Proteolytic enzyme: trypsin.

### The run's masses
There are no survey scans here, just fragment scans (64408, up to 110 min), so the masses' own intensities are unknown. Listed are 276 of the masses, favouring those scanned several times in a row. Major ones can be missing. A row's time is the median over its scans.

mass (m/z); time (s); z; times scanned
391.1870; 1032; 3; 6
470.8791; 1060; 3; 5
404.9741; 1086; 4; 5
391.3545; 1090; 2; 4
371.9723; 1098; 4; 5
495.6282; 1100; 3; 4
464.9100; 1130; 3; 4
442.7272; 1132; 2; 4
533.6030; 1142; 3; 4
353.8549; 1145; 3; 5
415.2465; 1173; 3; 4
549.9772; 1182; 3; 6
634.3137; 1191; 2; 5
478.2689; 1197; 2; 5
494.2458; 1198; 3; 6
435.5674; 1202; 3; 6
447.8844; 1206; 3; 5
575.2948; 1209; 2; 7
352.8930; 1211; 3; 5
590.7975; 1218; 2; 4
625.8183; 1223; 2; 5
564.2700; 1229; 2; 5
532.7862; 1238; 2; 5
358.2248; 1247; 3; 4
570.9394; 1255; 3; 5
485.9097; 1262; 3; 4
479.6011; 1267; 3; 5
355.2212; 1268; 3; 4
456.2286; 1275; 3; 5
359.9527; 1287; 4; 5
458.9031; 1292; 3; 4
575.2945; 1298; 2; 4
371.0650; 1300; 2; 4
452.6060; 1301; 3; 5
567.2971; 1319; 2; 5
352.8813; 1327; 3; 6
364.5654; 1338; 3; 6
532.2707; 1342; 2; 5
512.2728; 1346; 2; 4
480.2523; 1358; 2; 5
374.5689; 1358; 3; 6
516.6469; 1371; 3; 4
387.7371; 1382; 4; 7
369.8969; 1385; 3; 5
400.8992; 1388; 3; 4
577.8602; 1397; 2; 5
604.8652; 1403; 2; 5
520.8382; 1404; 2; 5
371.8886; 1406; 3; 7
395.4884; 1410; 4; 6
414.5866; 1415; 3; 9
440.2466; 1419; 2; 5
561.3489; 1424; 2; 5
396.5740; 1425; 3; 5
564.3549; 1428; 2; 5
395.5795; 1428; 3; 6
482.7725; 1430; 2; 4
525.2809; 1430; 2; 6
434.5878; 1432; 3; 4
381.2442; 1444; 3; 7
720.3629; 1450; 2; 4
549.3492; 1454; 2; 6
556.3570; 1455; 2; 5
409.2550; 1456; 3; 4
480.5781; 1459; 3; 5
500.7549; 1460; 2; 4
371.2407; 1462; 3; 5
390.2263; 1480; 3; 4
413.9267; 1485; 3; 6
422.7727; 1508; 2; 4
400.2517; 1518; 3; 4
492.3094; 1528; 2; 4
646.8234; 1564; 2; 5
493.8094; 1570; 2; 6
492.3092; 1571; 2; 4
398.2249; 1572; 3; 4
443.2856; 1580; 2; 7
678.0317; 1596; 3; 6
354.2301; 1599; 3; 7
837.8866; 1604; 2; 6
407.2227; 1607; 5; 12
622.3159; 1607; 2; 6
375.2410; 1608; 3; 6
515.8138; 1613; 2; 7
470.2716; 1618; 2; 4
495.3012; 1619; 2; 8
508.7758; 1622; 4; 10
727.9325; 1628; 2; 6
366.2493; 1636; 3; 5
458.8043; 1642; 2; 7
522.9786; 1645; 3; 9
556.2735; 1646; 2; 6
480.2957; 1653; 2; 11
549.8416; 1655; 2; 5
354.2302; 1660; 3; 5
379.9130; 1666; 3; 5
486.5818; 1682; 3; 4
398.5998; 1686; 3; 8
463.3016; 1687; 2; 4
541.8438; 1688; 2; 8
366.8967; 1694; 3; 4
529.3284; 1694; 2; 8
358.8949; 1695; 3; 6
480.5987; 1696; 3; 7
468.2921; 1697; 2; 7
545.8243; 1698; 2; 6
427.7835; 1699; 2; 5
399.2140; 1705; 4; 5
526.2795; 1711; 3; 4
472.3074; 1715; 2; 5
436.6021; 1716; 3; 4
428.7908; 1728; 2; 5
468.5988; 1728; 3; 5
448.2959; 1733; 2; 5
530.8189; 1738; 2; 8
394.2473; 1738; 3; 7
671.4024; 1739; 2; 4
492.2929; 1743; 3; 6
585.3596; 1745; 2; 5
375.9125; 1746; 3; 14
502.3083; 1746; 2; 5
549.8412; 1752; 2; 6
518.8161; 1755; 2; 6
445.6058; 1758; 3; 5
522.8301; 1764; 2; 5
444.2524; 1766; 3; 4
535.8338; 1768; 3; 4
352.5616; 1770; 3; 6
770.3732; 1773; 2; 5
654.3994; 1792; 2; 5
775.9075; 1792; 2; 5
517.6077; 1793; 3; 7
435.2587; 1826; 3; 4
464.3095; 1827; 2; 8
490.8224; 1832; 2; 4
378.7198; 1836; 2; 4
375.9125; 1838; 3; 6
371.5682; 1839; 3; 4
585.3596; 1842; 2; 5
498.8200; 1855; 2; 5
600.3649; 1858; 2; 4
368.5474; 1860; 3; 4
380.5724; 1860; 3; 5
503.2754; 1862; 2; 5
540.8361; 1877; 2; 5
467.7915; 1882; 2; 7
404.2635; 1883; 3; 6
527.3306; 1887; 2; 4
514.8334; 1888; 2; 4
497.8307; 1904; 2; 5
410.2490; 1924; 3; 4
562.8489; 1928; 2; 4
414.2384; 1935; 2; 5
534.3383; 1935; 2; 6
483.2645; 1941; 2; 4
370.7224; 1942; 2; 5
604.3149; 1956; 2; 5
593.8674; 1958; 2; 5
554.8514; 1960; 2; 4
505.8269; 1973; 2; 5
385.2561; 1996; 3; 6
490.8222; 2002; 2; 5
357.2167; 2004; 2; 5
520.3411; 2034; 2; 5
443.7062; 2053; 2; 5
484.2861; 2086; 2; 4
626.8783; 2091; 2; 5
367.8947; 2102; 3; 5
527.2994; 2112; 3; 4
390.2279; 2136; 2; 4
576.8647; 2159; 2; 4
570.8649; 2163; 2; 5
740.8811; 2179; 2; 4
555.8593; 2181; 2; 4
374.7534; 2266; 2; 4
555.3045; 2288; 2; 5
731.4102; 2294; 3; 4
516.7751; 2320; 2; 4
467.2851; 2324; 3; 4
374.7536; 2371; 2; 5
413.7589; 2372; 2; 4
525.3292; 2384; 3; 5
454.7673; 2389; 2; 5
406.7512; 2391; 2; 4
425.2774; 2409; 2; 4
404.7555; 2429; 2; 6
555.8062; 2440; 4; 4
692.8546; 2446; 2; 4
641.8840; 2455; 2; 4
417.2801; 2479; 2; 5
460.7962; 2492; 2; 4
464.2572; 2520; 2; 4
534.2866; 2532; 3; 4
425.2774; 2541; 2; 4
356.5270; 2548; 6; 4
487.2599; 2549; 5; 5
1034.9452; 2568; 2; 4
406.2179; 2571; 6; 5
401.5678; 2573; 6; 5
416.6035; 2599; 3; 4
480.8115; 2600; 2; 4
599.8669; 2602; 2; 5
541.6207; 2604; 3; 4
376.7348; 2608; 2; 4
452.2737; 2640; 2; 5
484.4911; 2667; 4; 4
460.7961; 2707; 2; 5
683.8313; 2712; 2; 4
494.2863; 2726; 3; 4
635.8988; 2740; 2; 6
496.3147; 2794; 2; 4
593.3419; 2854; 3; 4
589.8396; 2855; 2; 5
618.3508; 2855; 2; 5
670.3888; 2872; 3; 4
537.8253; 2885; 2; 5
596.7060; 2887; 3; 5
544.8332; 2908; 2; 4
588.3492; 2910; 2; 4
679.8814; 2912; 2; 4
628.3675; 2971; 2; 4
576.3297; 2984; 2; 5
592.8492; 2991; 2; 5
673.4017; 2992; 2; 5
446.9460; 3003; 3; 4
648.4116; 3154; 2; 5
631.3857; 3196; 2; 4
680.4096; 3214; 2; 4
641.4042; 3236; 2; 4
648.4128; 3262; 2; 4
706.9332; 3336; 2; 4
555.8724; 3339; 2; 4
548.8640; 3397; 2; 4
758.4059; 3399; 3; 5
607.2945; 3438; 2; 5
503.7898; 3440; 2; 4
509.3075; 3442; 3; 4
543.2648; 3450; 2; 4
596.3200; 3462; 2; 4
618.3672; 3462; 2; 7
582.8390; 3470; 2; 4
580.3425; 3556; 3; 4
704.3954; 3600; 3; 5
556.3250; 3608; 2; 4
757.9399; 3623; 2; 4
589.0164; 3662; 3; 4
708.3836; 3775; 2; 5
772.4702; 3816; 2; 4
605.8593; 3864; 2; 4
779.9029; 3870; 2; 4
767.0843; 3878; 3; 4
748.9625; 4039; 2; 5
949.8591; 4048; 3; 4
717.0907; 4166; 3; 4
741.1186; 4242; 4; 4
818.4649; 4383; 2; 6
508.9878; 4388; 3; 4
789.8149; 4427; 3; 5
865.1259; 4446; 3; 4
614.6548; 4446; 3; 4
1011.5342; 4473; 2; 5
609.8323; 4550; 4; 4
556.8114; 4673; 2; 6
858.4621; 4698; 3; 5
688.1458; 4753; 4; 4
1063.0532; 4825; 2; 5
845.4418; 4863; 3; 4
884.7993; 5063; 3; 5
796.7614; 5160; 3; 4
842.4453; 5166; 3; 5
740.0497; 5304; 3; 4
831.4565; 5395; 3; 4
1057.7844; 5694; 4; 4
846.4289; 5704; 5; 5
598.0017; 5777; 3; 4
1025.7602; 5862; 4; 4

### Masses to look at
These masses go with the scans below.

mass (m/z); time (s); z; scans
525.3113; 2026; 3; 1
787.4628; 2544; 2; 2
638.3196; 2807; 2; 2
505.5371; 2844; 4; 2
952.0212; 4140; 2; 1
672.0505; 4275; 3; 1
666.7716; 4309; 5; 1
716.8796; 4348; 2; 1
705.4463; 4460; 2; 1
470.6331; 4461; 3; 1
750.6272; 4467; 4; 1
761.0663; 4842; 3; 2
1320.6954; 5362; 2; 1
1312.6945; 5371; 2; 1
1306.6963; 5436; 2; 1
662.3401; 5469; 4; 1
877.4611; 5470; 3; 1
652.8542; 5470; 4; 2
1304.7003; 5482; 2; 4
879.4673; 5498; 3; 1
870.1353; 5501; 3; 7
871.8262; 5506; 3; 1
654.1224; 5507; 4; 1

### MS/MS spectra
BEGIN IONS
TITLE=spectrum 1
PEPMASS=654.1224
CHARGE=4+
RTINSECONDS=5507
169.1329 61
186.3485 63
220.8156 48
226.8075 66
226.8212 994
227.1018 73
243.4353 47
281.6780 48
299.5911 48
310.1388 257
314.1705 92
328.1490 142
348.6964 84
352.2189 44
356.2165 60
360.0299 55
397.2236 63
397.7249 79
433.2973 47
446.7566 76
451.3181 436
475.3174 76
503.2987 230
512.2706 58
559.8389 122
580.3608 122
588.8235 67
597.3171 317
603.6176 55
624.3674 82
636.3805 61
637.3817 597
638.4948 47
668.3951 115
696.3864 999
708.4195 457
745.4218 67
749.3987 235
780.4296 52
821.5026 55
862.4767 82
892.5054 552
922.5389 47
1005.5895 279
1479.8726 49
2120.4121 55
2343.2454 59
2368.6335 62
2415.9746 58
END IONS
Sequence: [TMTpro]-YEVPVIIEAFPETLAGEK[TMTpro]
ID confidence: very high
Identified fragments: y1 451.3181; y2 580.3608; y3 637.3817; y4 708.4195; y5 821.5026; b2 597.3171; b3 696.3864; b5 892.5054; b6 1005.5895; y2-H2O++ 281.6780; a3 668.3951; internal-PE 227.1018; internal-PET-H2O 310.1388; internal-IEA 314.1705; internal-PET 328.1490; internal-IIE 356.2165; internal-PETLA 512.2706

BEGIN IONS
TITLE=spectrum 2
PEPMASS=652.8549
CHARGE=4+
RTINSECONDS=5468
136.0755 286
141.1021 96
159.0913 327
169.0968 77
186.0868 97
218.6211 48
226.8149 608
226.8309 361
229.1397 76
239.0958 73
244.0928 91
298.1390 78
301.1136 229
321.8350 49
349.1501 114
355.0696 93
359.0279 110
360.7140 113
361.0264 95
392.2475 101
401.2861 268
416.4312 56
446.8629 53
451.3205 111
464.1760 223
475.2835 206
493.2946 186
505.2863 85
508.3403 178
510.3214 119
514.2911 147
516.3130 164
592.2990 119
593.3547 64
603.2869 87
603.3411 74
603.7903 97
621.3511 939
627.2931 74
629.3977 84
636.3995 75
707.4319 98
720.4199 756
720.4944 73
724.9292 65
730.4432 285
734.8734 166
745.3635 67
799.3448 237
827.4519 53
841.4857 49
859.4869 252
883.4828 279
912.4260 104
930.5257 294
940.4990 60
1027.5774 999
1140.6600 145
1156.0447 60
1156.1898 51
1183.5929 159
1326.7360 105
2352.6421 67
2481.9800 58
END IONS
Sequence: [TMTpro]-STQVYGQDVWLPAETLDLIR
ID confidence: very high
Identified fragments: y3 401.2861; y4 516.3130; y5 629.3977; y6 730.4432; y7 859.4869; y8 930.5257; y9 1027.5774; y9++ 514.2911; y10 1140.6600; y11 1326.7360; b1 392.2475; b2 493.2946; b3 621.3511; b4 720.4199; b5 883.4828; b6 940.4990; b8 1183.5929; y9-H2O++ 505.2863; b2-H2O 475.2835; b3-H2O 603.3411; a3 593.3547; internal-PA-CO 141.1021; internal-PA 169.0968; internal-GQ 186.0868; internal-QD 244.0928; internal-PAE 298.1390; internal-GQD 301.1136; internal-YGQ 349.1501; internal-YGQD 464.1760; internal-PAETLD 627.2931; imm(Y) 136.0755; imm(W) 159.0913

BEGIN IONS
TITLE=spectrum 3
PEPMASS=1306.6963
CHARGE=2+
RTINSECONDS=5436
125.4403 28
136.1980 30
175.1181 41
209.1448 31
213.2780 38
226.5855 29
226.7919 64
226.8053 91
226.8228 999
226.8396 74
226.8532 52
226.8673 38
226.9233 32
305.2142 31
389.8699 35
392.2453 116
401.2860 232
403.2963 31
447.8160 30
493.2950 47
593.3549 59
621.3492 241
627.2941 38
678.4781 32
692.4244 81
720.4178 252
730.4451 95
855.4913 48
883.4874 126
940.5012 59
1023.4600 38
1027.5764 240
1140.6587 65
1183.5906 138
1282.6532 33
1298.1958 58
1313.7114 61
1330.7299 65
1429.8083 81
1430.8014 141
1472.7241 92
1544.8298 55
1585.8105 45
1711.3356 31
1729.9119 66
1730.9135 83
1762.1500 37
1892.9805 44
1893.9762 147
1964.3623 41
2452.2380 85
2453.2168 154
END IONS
Relative to scan 2, the neutral mass is about 3.99 Da heavier. Recurring here: scan 2's b4, b5, b6, b8, y3, y6, y9 and y10. Moved by the same mass: scan 2's y11 to 1330.7299.
Sequence: [TMTpro]-STQVYGQDVW[Trp->Kynurenin]LPAETLDLIR
ID confidence: high
Identified fragments: y1 175.1181; y3 401.2860; y6 730.4451; y9 1027.5764; y10 1140.6587; y11 1330.7299; y12 1429.8083; y13 1544.8298; y15 1729.9119; y16 1892.9805; b1 392.2453; b2 493.2950; b3 621.3492; b4 720.4178; b5 883.4874; b6 940.5012; b8 1183.5906; b9 1282.6532; b10 1472.7241; b11 1585.8105; y11-NH3 1313.7114; a3 593.3549; a4 692.4244; a5 855.4913; precursor-NH3++ 1298.1958; internal-PAETLD 627.2941; whole tag 305.2142; y15 iso1 1730.9135

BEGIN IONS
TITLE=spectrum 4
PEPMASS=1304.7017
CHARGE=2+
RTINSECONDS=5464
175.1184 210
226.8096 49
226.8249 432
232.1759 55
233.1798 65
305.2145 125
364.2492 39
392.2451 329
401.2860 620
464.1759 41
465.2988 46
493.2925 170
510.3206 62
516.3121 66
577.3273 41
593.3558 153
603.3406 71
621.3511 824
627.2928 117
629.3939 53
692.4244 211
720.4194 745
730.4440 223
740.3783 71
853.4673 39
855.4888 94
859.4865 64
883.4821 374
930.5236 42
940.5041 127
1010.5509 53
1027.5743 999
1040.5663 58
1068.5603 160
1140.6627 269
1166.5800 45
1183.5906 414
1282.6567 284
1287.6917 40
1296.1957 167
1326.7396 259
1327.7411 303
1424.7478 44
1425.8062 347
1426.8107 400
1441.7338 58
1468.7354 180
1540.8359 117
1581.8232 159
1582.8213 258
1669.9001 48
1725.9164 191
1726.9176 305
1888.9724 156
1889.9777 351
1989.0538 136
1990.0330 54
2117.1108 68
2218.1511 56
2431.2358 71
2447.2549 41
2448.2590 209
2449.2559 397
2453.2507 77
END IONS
The same neutral mass as scan 2, at another charge and at about the same time. Recurring here: scan 2's y4, y5, y6, y7, y8, y9, y10 and y11.
Sequence: [TMTpro]-STQVYGQDVWLPAETLDLIR
ID confidence: very high
Identified fragments: y1 175.1184; y3 401.2860; y4 516.3121; y5 629.3939; y6 730.4440; y7 859.4865; y8 930.5236; y9 1027.5743; y10 1140.6627; y11 1326.7396; y12 1425.8062; y13 1540.8359; y15 1725.9164; y16 1888.9724; b1 392.2451; b2 493.2925; b3 621.3511; b4 720.4194; b5 883.4821; b6 940.5041; b7 1068.5603; b8 1183.5906; b9 1282.6567; b10 1468.7354; b11 1581.8232; y9-NH3 1010.5509; b3-H2O 603.3406; a1 364.2492; a2 465.2988; a3 593.3558; a4 692.4244; a5 855.4888; a7 1040.5663; precursor-NH3++ 1296.1957; internal-YGQD 464.1759; internal-PAETLD 627.2928; whole tag 305.2145; y11 iso1 1327.7411; y12 iso1 1426.8107; b11 iso1 1582.8213; y15 iso1 1726.9176

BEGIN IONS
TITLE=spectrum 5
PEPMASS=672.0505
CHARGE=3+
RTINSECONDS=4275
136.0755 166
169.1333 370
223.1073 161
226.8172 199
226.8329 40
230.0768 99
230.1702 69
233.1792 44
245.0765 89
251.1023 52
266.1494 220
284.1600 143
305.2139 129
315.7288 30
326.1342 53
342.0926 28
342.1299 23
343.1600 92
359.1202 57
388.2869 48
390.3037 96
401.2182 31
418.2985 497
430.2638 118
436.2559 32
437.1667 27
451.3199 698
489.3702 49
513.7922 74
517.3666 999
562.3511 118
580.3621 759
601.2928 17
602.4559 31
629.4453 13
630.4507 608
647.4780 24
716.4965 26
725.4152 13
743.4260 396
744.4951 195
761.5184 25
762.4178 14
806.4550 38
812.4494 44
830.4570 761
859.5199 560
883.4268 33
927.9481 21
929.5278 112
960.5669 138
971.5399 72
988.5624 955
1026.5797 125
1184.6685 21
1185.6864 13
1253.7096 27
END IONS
Sequence: [TMTpro]-LVLNDEPVSYEK[TMTpro]
ID confidence: very high
Identified fragments: y1 451.3199; y2 580.3621; y3 743.4260; y4 830.4570; y5 929.5278; y6 1026.5797; y6++ 513.7922; b1 418.2985; b2 517.3666; b3 630.4507; b4 744.4951; b5 859.5199; b6 988.5624; y2-H2O 562.3511; y3-H2O 725.4152; y4-H2O 812.4494; b6-NH3 971.5399; b9-H2O 1253.7096; a1 390.3037; a2 489.3702; a3 602.4559; a4 716.4965; a6 960.5669; internal-SY-CO 223.1073; internal-ND 230.0768; internal-DE 245.0765; internal-SY 251.1023; internal-PVS-H2O 266.1494; internal-PVS 284.1600; internal-DEP 342.1299; internal-LND 343.1600; internal-NDE 359.1202; imm(Y) 136.0755; whole tag 305.2139

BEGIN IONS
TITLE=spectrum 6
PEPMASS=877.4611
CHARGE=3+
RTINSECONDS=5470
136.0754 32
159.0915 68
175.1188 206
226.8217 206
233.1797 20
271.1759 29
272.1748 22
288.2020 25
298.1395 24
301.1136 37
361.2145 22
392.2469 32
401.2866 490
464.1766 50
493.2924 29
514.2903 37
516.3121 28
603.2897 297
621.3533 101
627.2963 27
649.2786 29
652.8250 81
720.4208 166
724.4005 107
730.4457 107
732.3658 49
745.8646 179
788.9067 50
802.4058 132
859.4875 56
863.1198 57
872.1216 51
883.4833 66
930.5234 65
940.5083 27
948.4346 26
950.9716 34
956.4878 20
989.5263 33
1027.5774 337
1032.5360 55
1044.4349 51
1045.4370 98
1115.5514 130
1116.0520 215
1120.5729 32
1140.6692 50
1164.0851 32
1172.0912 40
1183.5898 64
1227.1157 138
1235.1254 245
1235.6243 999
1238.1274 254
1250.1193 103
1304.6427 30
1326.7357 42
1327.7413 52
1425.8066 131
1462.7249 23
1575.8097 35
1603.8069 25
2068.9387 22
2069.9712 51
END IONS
Relative to scan 2, the neutral mass is about 21.97 Da heavier. Shared peaks include that scan's y4, y6, y7, y8, y9, y9++, y10 and y11.
Sequence: [TMTpro]-STQVYGQDVWLPAETLDLIR + a sodium ion in place of a proton (+21.982 Da) (site open)
ID confidence: high
Identified fragments: y1 175.1188; y2 288.2020; y3 401.2866; y4 516.3121; y6 730.4457; y7 859.4875; y8 930.5234; y9 1027.5774; y9++ 514.2903; y10 1140.6692; y11 1326.7357; y12 1425.8066; b1 392.2469; b2 493.2924; b3 621.3533; b4 720.4208; b5 883.4833; b6 940.5083; b9 1304.6427; b11 1603.8069; y2-NH3 271.1759; a11 1575.8097; internal-PAE 298.1395; internal-PAETLD 627.2963; imm(Y) 136.0754; imm(W) 159.0915; y11 iso1 1327.7413

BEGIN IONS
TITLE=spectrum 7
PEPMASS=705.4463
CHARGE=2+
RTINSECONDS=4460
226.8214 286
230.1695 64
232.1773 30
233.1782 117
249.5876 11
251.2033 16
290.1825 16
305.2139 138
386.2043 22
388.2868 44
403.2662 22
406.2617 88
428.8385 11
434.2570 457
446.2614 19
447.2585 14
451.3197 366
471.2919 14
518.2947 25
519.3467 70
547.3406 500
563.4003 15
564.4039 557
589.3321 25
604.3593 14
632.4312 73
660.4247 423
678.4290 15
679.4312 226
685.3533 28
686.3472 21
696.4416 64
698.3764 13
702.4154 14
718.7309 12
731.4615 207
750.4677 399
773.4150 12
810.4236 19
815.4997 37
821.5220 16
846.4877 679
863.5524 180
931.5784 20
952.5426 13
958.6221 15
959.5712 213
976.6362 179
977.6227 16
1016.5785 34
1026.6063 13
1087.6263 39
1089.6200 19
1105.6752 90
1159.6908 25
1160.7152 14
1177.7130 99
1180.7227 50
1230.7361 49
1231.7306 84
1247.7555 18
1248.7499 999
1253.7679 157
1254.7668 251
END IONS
Sequence: [TMTpro]-ELIADLK[TMTpro]
ID confidence: very high
Identified fragments: y1 451.3197; y2 564.4039; y3 679.4312; y4 750.4677; y5 863.5524; y6 976.6362; b1 434.2570; b2 547.3406; b3 660.4247; b4 731.4615; b5 846.4877; b6 959.5712; y6-H2O 958.6221; a1 406.2617; a2 519.3467; a3 632.4312; a6 931.5784; precursor-H2O++ 696.4416; whole tag 305.2139

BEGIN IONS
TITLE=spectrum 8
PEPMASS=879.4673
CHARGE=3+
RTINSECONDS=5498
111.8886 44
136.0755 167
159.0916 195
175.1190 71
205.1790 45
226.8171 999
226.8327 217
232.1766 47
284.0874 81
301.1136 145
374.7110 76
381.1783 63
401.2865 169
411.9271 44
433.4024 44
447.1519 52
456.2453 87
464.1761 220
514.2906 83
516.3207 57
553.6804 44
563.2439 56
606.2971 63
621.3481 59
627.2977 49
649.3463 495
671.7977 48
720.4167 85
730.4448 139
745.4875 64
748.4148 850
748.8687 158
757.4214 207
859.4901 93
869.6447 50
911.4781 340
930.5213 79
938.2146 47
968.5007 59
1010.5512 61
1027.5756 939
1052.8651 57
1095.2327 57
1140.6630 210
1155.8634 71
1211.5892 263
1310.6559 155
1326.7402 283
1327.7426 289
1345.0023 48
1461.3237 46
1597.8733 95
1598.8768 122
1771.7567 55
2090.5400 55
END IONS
Against scan 2, the neutral mass is about 27.99 Da heavier. Recurring here: scan 2's y3, y6, y7, y8, y9, y9++, y10 and y11. Moved by the same mass: that scan's b3 to 649.3463, b4 to 748.4148, b5 to 911.4781, b6 to 968.5007, b8 to 1211.5892.
Sequence: [TMTpro]-S[Formyl]TQVYGQDVWLPAETLDLIR
ID confidence: low
Could also be: [TMTpro]-ST[Formyl]QVYGQDVWLPAETLDLIR [very low]
Identified fragments (best match): y1 175.1190; y3 401.2865; y6 730.4448; y7 859.4901; y8 930.5213; y9 1027.5756; y9++ 514.2906; y10 1140.6630; y11 1326.7402; b3 649.3463; b4 748.4148; b5 911.4781; b6 968.5007; b8 1211.5892; b9 1310.6559; y9-NH3 1010.5512; a3 621.3481; a4 720.4167; internal-GQD 301.1136; internal-YGQD 464.1761; internal-PAETLD 627.2977; imm(Y) 136.0755; imm(W) 159.0916; y11 iso1 1327.7426

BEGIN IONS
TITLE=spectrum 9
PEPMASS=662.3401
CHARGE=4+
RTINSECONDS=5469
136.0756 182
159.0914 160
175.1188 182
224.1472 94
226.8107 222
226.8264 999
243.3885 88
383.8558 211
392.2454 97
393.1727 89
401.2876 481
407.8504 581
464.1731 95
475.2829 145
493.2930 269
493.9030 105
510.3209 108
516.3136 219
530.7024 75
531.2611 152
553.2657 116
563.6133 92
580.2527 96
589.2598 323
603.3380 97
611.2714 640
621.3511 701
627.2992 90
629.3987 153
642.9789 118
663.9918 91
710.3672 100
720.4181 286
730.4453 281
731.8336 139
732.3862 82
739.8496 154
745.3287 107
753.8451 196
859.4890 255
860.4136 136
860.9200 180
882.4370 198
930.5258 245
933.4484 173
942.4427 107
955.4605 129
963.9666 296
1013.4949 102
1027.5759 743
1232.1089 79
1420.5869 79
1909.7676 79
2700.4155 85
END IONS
Relative to scan 2, this peptide measures about 37.94 Da heavier. The peaks in common include that scan's b4, y3, y4, y5, y6, y7, y8 and y9.
Sequence: [TMTpro]-STQVYGQDVWLPAETLDLIR with a calcium ion in place of two protons (+37.947 Da); the site is not settled
ID confidence: high
Identified fragments: y1 175.1188; y3 401.2876; y4 516.3136; y5 629.3987; y6 730.4453; y7 859.4890; y8 930.5258; y9 1027.5759; y15++ 882.4370; y16++ 963.9666; y17++ 1013.4949; b1 392.2454; b2 493.2930; b3 621.3511; b4 720.4181; y16-NH3++ 955.4605; b2-H2O 475.2829; b3-H2O 603.3380; internal-PAETLD 627.2992; imm(Y) 136.0756; imm(W) 159.0914

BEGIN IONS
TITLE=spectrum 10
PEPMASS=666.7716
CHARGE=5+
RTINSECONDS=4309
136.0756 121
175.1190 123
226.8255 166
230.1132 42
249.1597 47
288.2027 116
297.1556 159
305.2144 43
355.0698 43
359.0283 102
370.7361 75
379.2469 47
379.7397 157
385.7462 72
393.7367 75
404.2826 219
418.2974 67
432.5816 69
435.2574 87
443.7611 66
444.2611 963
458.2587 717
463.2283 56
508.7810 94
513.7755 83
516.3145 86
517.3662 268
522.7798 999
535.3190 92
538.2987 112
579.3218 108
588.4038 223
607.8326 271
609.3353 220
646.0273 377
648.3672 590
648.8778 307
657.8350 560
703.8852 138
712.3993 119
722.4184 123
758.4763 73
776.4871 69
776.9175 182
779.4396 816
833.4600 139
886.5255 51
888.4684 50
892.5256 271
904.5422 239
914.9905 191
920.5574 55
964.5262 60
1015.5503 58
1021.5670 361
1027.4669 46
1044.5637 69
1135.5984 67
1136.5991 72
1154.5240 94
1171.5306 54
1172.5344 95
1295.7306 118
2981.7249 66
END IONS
Sequence: [TMTpro]-VIASTQPAQTTVYLEQPEAIDYK[TMTpro]R
ID confidence: very high
Identified fragments: y1 175.1190; y3++ 385.7462; y6++ 535.3190; y8 1295.7306; y8++ 648.3672; y8+++ 432.5816; y9++ 712.3993; y10++ 776.9175; y11++ 833.4600; y12++ 914.9905; y13++ 964.5262; b1 404.2826; b2 517.3662; b3 588.4038; b5 776.4871; b6 904.5422; y9-NH3++ 703.8852; b5-H2O 758.4763; b6-H2O 886.5255; internal-QPA 297.1556; imm(Y) 136.0756; whole tag 305.2144

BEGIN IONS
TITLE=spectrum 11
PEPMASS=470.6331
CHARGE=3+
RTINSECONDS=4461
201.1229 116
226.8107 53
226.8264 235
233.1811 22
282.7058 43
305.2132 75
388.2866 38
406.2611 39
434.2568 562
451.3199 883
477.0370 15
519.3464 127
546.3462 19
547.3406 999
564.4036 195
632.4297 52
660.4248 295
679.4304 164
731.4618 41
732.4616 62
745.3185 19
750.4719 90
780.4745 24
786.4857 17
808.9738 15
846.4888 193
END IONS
Same neutral mass as scan 7, in a different charge state and at about the same time. Shared peaks include that scan's b2, b3, b4, b5, y1, y2, y3 and y4.
Sequence: [TMTpro]-ELIADLK[TMTpro]
ID confidence: very high
Identified fragments: y1 451.3199; y2 564.4036; y2++ 282.7058; y3 679.4304; y4 750.4719; b1 434.2568; b2 547.3406; b3 660.4248; b4 731.4618; b5 846.4888; y4-H2O 732.4616; a1 406.2611; a2 519.3464; a3 632.4297; whole tag 305.2132

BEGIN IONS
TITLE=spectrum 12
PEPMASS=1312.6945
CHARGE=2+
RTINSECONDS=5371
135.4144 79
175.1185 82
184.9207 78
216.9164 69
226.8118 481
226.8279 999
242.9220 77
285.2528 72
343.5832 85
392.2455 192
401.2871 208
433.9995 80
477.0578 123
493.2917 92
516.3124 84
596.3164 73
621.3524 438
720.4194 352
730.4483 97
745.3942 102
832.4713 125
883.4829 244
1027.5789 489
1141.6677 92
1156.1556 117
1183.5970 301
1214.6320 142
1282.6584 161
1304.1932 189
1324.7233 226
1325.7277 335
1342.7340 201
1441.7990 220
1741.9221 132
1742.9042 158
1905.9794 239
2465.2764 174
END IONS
Against scan 2, the neutral mass is about 15.98 Da heavier. The peaks in common include that scan's b3, b4, b5, b8, y3, y4, y6 and y9. Moved by the same mass: scan 2's y11 to 1342.7340.
Sequence: [TMTpro]-STQVYGQDVW[Oxidation]LPAETLDLIR
ID confidence: moderate
Identified fragments: y1 175.1185; y3 401.2871; y4 516.3124; y6 730.4483; y9 1027.5789; y11 1342.7340; y12 1441.7990; y15 1741.9221; b1 392.2455; b2 493.2917; b3 621.3524; b4 720.4194; b5 883.4829; b8 1183.5970; b9 1282.6584; y11-H2O 1324.7233; precursor-NH3++ 1304.1932; y11-H2O iso1 1325.7277

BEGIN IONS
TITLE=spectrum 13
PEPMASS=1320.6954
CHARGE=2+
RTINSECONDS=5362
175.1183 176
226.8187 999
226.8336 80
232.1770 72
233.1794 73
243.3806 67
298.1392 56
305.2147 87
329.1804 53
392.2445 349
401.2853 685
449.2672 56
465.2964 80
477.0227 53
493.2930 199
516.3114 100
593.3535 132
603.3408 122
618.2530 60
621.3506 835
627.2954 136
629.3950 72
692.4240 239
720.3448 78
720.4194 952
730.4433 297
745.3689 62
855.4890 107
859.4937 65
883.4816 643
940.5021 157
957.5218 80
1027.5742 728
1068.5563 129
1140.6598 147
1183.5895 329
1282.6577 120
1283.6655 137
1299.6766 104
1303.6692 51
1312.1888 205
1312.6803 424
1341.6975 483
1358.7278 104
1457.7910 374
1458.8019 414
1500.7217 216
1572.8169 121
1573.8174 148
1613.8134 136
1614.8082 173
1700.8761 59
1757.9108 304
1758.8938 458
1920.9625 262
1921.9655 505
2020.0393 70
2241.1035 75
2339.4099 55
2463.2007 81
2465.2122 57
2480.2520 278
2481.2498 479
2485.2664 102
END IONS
Against scan 2, the neutral mass is about 31.99 Da heavier. Recurring here: that scan's b8, y3, y4, y5, y6, y7, y9 and y10. Moved by the same mass: that scan's y11 to 1358.7278.
Sequence: [TMTpro]-STQVYGQDVW[Dioxidation]LPAETLDLIR
ID confidence: high
Identified fragments: y1 175.1183; y3 401.2853; y4 516.3114; y5 629.3950; y6 730.4433; y7 859.4937; y9 1027.5742; y10 1140.6598; y11 1358.7278; y12 1457.7910; y13 1572.8169; y14 1700.8761; y15 1757.9108; y16 1920.9625; y17 2020.0393; b1 392.2445; b2 493.2930; b3 621.3506; b4 720.4194; b5 883.4816; b6 940.5021; b7 1068.5563; b8 1183.5895; b9 1282.6577; b10 1500.7217; b11 1613.8134; y11-NH3 1341.6975; b3-H2O 603.3408; a2 465.2964; a3 593.3535; a4 692.4240; a5 855.4890; precursor-NH3++ 1312.1888; internal-PAE 298.1392; internal-TQV 329.1804; internal-PAETLD 627.2954; whole tag 305.2147; b9 iso1 1283.6655; precursor-NH3++ iso1 1312.6803; y12 iso1 1458.8019; y13 iso1 1573.8174; b11 iso1 1614.8082; y16 iso1 1921.9655

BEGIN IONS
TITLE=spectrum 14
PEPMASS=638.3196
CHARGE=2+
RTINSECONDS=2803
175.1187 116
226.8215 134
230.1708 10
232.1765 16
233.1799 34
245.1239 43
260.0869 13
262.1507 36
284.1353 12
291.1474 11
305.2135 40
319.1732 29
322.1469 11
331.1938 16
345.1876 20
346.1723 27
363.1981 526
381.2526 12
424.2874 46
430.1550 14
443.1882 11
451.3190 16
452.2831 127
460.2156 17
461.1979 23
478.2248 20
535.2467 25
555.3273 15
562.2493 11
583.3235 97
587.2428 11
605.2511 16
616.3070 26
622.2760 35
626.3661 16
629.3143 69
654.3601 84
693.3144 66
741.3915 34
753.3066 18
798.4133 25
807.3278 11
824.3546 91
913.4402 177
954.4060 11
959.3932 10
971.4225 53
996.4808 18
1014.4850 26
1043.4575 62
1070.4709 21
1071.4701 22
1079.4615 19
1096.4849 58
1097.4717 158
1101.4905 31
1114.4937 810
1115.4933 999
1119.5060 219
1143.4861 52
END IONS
Sequence: [TMTpro]-FMASGDTSR
ID confidence: very high
Identified fragments: y1 175.1187; y2 262.1507; y3 363.1981; y4 478.2248; y5 535.2467; y6 622.2760; y7 693.3144; y8 824.3546; b1 452.2831; b2 583.3235; b3 654.3601; b4 741.3915; b5 798.4133; b6 913.4402; b7 1014.4850; y2-NH3 245.1239; y3-H2O 345.1876; y3-NH3 346.1723; y4-H2O 460.2156; y4-NH3 461.1979; y6-NH3 605.2511; y8-NH3 807.3278; b7-H2O 996.4808; a1 424.2874; a2 555.3273; a3 626.3661; precursor-H2O++ 629.3143; internal-SGD 260.0869; whole tag 305.2135

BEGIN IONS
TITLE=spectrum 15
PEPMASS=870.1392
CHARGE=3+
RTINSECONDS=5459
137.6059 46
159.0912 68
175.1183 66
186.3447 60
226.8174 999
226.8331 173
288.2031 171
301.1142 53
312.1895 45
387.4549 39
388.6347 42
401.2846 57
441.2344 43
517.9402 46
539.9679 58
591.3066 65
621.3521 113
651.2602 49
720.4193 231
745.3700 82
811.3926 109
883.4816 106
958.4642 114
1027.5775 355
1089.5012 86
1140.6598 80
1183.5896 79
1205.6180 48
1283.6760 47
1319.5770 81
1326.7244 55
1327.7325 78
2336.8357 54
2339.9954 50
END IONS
Same neutral mass as scan 2, in a different charge state and at about the same time. The peaks in common include scan 2's b3, b4, b5, b8, y3, y9 and y10.
Sequence: [TMTpro]-STQVYGQDVWLPAETLDLIR
ID confidence: very high
Identified fragments: y1 175.1183; y2 288.2031; y3 401.2846; y9 1027.5775; y10 1140.6598; b3 621.3521; b4 720.4193; b5 883.4816; b8 1183.5896; internal-GQD 301.1142; imm(W) 159.0912

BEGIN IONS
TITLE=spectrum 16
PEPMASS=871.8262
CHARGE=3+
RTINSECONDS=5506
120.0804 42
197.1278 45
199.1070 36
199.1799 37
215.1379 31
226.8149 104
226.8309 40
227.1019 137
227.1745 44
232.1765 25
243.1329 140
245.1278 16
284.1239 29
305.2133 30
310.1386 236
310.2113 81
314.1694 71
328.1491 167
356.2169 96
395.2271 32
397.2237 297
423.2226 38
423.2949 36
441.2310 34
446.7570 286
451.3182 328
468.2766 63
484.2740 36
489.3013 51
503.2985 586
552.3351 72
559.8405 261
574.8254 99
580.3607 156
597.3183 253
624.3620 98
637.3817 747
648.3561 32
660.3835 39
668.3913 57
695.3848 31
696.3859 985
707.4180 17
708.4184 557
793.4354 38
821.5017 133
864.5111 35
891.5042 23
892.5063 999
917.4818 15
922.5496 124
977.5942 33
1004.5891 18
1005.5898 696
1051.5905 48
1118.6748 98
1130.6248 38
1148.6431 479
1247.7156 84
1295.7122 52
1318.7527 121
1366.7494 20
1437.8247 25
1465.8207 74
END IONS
The same neutral mass as scan 1, in a different charge state and at about the same time. The peaks in common include scan 1's b3, b5, b6, y1, y2, y3, y4 and y5.
Sequence: [TMTpro]-YEVPVIIEAFPETLAGEK[TMTpro]
ID confidence: very high
Identified fragments: y1 451.3182; y2 580.3607; y3 637.3817; y4 708.4184; y5 821.5017; y6 922.5496; y7 1051.5905; y8 1148.6431; y8++ 574.8254; y9 1295.7122; y9++ 648.3561; y10 1366.7494; b1 468.2766; b2 597.3183; b3 696.3859; b4 793.4354; b5 892.5063; b6 1005.5898; b7 1118.6748; b8 1247.7156; b9 1318.7527; b10 1465.8207; y8-H2O 1130.6248; a3 668.3913; a5 864.5111; a6 977.5942; a10 1437.8247; internal-VP 197.1278; internal-PE-CO 199.1070; internal-II-CO 199.1799; internal-TL 215.1379; internal-PE 227.1019; internal-II 227.1745; internal-IE 243.1329; internal-FP 245.1278; internal-PET-H2O 310.1386; internal-PVI 310.2113; internal-IEA 314.1694; internal-PET 328.1491; internal-IIE 356.2169; internal-PVII 423.2949; internal-PETL 441.2310; internal-PVIIE 552.3351; imm(F) 120.0804; whole tag 305.2133

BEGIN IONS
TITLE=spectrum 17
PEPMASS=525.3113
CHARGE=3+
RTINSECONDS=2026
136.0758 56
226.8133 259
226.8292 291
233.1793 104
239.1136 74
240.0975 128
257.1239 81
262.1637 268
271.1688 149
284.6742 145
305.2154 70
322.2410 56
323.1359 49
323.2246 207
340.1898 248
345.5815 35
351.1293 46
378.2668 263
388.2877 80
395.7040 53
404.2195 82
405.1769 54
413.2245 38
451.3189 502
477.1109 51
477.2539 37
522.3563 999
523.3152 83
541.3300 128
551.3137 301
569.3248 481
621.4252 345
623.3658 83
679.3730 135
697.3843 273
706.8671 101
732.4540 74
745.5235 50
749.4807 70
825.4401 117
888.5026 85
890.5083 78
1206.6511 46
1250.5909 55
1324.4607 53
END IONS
Sequence: [TMTpro]-TYQQQVAK[TMTpro]
ID confidence: very high
Identified fragments: y1 451.3189; y2 522.3563; y3 621.4252; y4 749.4807; b2 569.3248; b3 697.3843; b4 825.4401; y4-NH3 732.4540; b2-H2O 551.3137; b3-H2O 679.3730; a1 378.2668; a2 541.3300; internal-QQ 257.1239; imm(Y) 136.0758; whole tag 305.2154

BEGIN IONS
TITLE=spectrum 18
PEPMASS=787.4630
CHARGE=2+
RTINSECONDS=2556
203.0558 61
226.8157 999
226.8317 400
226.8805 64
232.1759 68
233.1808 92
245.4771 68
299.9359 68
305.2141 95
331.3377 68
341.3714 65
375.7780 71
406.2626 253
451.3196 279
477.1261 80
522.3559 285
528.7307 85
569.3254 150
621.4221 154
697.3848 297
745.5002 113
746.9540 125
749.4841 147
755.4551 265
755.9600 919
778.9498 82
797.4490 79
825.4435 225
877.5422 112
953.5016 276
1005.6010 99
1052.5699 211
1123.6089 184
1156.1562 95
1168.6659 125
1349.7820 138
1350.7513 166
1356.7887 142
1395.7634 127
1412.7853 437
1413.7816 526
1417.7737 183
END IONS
Same neutral mass as scan 17, in a different charge state, but 9 min later. The peaks in common include that scan's b2, b3, b4, y1, y2, y3 and y4.
Sequence: [TMTpro]-TYQQQVAK[TMTpro]
ID confidence: very high
Identified fragments: y1 451.3196; y2 522.3559; y3 621.4221; y4 749.4841; y5 877.5422; y6 1005.6010; y7 1168.6659; b1 406.2626; b2 569.3254; b3 697.3848; b4 825.4435; b5 953.5016; b6 1052.5699; b7 1123.6089; a4 797.4490; precursor-NH3++ 778.9498; whole tag 305.2141

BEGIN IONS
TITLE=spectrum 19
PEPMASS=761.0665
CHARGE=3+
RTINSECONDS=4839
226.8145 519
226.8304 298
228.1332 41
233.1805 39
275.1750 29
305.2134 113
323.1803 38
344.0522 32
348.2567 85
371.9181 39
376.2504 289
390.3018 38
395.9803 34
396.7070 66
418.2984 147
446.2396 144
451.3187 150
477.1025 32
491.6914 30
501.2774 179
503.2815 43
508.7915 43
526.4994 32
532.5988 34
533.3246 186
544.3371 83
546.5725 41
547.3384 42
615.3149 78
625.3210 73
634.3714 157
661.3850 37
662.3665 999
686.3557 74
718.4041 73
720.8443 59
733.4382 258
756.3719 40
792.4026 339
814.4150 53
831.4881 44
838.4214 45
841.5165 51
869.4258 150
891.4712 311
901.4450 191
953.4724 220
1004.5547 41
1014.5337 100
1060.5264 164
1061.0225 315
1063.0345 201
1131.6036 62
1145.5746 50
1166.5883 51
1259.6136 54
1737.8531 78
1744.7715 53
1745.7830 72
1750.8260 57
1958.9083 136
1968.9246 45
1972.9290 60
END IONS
Sequence: [TMTpro]-APAPEMTIMGDYNLK[TMTpro] plus a sodium ion in place of a proton (+21.982 Da), site not determined
ID confidence: very low
Identified fragments: y1 451.3187; y4 841.5165; y7 1166.5883; y10++ 756.3719; y12 1737.8531; y12++ 869.4258; y14++ 953.4724; b1 376.2504; b3 544.3371; a1 348.2567; whole tag 305.2134

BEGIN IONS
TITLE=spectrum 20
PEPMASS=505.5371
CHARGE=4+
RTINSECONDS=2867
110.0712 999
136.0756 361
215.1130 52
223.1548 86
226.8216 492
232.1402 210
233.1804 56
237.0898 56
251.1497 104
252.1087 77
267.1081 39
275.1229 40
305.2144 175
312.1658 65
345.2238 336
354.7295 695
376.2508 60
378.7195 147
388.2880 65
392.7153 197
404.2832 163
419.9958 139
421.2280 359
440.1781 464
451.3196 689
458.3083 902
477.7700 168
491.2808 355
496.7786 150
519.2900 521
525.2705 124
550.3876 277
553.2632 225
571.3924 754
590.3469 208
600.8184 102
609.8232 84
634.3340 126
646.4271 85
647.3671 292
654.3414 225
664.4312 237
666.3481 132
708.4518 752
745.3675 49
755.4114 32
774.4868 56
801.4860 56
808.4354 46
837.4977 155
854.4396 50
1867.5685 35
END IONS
Sequence: [TMTpro]-VN[Deamidated]AGHGLTYHNVK[TMTpro]
ID confidence: very high
Identified fragments: y1 451.3196; y2 550.3876; y3 664.4312; y4 801.4860; y12++ 808.4354; b1 404.2832; b3 590.3469; b4 647.3671; b5++ 392.7153; b6++ 421.2280; b7++ 477.7700; b9++ 609.8232; b8-H2O++ 519.2900; b9-H2O++ 600.8184; internal-GHG 252.1087; imm(H) 110.0712; imm(Y) 136.0756; whole tag 305.2144

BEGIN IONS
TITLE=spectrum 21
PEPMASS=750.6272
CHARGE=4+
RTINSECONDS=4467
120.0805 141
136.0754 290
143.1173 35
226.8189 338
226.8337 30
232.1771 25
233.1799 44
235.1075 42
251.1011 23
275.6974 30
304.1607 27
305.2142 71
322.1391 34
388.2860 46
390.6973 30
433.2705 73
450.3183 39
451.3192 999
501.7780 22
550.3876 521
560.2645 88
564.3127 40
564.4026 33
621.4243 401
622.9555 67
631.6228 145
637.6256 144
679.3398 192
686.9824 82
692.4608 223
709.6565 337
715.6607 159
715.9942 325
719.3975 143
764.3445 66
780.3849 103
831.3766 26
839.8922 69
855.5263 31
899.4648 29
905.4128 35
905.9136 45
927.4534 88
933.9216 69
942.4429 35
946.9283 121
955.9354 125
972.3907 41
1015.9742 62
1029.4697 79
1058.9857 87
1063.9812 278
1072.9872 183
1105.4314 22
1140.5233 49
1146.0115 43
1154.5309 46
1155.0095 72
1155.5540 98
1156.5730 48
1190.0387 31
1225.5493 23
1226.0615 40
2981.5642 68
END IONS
Sequence: [TMTpro]-QMDTFIDHDRDMTFSYAAVK[TMTpro]
ID confidence: very high
Identified fragments: y1 451.3192; y2 550.3876; y2++ 275.6974; y3 621.4243; y4 692.4608; y5 855.5263; b1 433.2705; b2 564.3127; b3 679.3398; b4 780.3849; b5 927.4534; b11++ 839.8922; b11+++ 560.2645; b12++ 905.4128; b13++ 955.9354; b13+++ 637.6256; b14++ 1029.4697; b15++ 1072.9872; b15+++ 715.6607; b17++ 1190.0387; b18++ 1225.5493; b11-NH3++ 831.3766; b13-H2O++ 946.9283; b15-H2O++ 1063.9812; b16-NH3++ 1146.0115; a5 899.4648; internal-FS 235.1075; internal-SY 251.1011; internal-SYA 322.1391; imm(F) 120.0805; imm(Y) 136.0754; whole tag 305.2142; b15+++ iso1 715.9942; b12++ iso1 905.9136; b18++ iso1 1226.0615

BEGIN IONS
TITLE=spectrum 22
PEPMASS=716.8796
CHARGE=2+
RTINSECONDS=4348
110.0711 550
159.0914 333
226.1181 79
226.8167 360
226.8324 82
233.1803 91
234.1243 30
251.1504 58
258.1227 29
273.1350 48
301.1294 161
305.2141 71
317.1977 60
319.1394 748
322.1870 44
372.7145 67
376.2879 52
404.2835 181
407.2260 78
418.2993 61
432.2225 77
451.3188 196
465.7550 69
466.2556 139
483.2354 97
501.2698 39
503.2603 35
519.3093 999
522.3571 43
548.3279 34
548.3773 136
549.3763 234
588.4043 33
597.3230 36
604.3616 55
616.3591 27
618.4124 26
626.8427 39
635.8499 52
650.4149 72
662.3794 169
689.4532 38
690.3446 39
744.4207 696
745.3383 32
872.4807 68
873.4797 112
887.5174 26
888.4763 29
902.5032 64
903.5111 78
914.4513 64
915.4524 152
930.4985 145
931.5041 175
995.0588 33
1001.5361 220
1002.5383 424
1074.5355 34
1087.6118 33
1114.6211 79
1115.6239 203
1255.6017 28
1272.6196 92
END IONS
Sequence: [TMTpro]-VDPQWAIHY
ID confidence: very high
Identified fragments: y2 319.1394; y3 432.2225; y4 503.2603; y7 914.4513; b1 404.2835; b2 519.3093; b3 616.3591; b4 744.4207; b5 930.4985; b6 1001.5361; b7 1114.6211; y2-H2O 301.1294; a1 376.2879; a5 902.5032; internal-PQ 226.1181; internal-IH 251.1504; internal-WA 258.1227; internal-AIH 322.1870; internal-PQWA 483.2354; imm(H) 110.0711; imm(W) 159.0914; whole tag 305.2141

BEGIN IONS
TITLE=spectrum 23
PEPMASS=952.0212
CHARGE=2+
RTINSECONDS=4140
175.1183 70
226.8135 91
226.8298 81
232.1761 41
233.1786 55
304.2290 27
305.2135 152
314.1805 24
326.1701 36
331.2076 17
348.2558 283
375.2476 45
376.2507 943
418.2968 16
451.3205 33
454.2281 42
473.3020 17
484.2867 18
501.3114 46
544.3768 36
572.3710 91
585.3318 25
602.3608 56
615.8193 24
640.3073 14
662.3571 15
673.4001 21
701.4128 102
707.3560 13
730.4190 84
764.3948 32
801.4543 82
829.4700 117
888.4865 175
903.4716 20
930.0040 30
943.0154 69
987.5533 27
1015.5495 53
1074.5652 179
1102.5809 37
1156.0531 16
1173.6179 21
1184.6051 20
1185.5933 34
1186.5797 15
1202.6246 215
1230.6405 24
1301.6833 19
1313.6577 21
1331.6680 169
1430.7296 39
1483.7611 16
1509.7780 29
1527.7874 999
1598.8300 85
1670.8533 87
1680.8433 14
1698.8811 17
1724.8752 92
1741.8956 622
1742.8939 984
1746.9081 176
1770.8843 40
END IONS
Sequence: [TMTpro]-APVEQWSAGATGLGVR
ID confidence: very high
Identified fragments: y1 175.1183; y3 331.2076; y5 501.3114; y6 602.3608; y7 673.4001; y8 730.4190; y9 801.4543; y10 888.4865; y11 1074.5652; y12 1202.6246; y13 1331.6680; y14 1430.7296; y15 1527.7874; y15++ 764.3948; b1 376.2507; b2 473.3020; b3 572.3710; b4 701.4128; b5 829.4700; b6 1015.5495; b7 1102.5809; b8 1173.6179; b9 1230.6405; b10 1301.6833; y3-NH3 314.1805; y5-NH3 484.2867; y6-NH3 585.3318; y12-H2O 1184.6051; y12-NH3 1185.5933; y13-H2O 1313.6577; y14-NH3++ 707.3560; y15-H2O 1509.7780; a1 348.2558; a3 544.3768; a6 987.5533; precursor-H2O++ 943.0154; internal-PVE 326.1701; internal-PVEQ 454.2281; internal-PVEQW 640.3073; whole tag 305.2135

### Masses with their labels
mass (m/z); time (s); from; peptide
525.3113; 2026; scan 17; [TMTpro]-TYQQQVAK[TMTpro]
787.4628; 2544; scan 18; [TMTpro]-TYQQQVAK[TMTpro]
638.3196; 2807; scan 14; [TMTpro]-FMASGDTSR
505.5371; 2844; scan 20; [TMTpro]-VN[Deamidated]AGHGLTYHNVK[TMTpro]
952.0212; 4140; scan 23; [TMTpro]-APVEQWSAGATGLGVR
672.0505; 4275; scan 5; [TMTpro]-LVLNDEPVSYEK[TMTpro]
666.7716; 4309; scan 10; [TMTpro]-VIASTQPAQTTVYLEQPEAIDYK[TMTpro]R
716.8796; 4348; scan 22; [TMTpro]-VDPQWAIHY
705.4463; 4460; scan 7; [TMTpro]-ELIADLK[TMTpro]
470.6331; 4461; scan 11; [TMTpro]-ELIADLK[TMTpro]
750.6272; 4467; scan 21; [TMTpro]-QMDTFIDHDRDMTFSYAAVK[TMTpro]
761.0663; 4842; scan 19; [TMTpro]-APAPEMTIMGDYNLK[TMTpro] with a sodium ion in place of a proton (+21.982 Da) (unlocalised) (only a guess)
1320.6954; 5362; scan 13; [TMTpro]-STQVYGQDVW[Dioxidation]LPAETLDLIR
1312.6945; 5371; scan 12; [TMTpro]-STQVYGQDVW[Oxidation]LPAETLDLIR (uncertain)
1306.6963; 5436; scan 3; [TMTpro]-STQVYGQDVW[Trp->Kynurenin]LPAETLDLIR
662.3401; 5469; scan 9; [TMTpro]-STQVYGQDVWLPAETLDLIR, carrying a calcium ion in place of two protons (+37.947 Da) at an undetermined site
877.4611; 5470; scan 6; [TMTpro]-STQVYGQDVWLPAETLDLIR with a sodium ion in place of a proton (+21.982 Da); the site is not settled
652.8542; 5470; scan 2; [TMTpro]-STQVYGQDVWLPAETLDLIR
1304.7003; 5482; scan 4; [TMTpro]-STQVYGQDVWLPAETLDLIR
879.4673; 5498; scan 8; [TMTpro]-S[Formyl]TQVYGQDVWLPAETLDLIR (site uncertain)
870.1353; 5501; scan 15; [TMTpro]-STQVYGQDVWLPAETLDLIR
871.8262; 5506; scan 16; [TMTpro]-YEVPVIIEAFPETLAGEK[TMTpro]
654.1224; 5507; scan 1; [TMTpro]-YEVPVIIEAFPETLAGEK[TMTpro]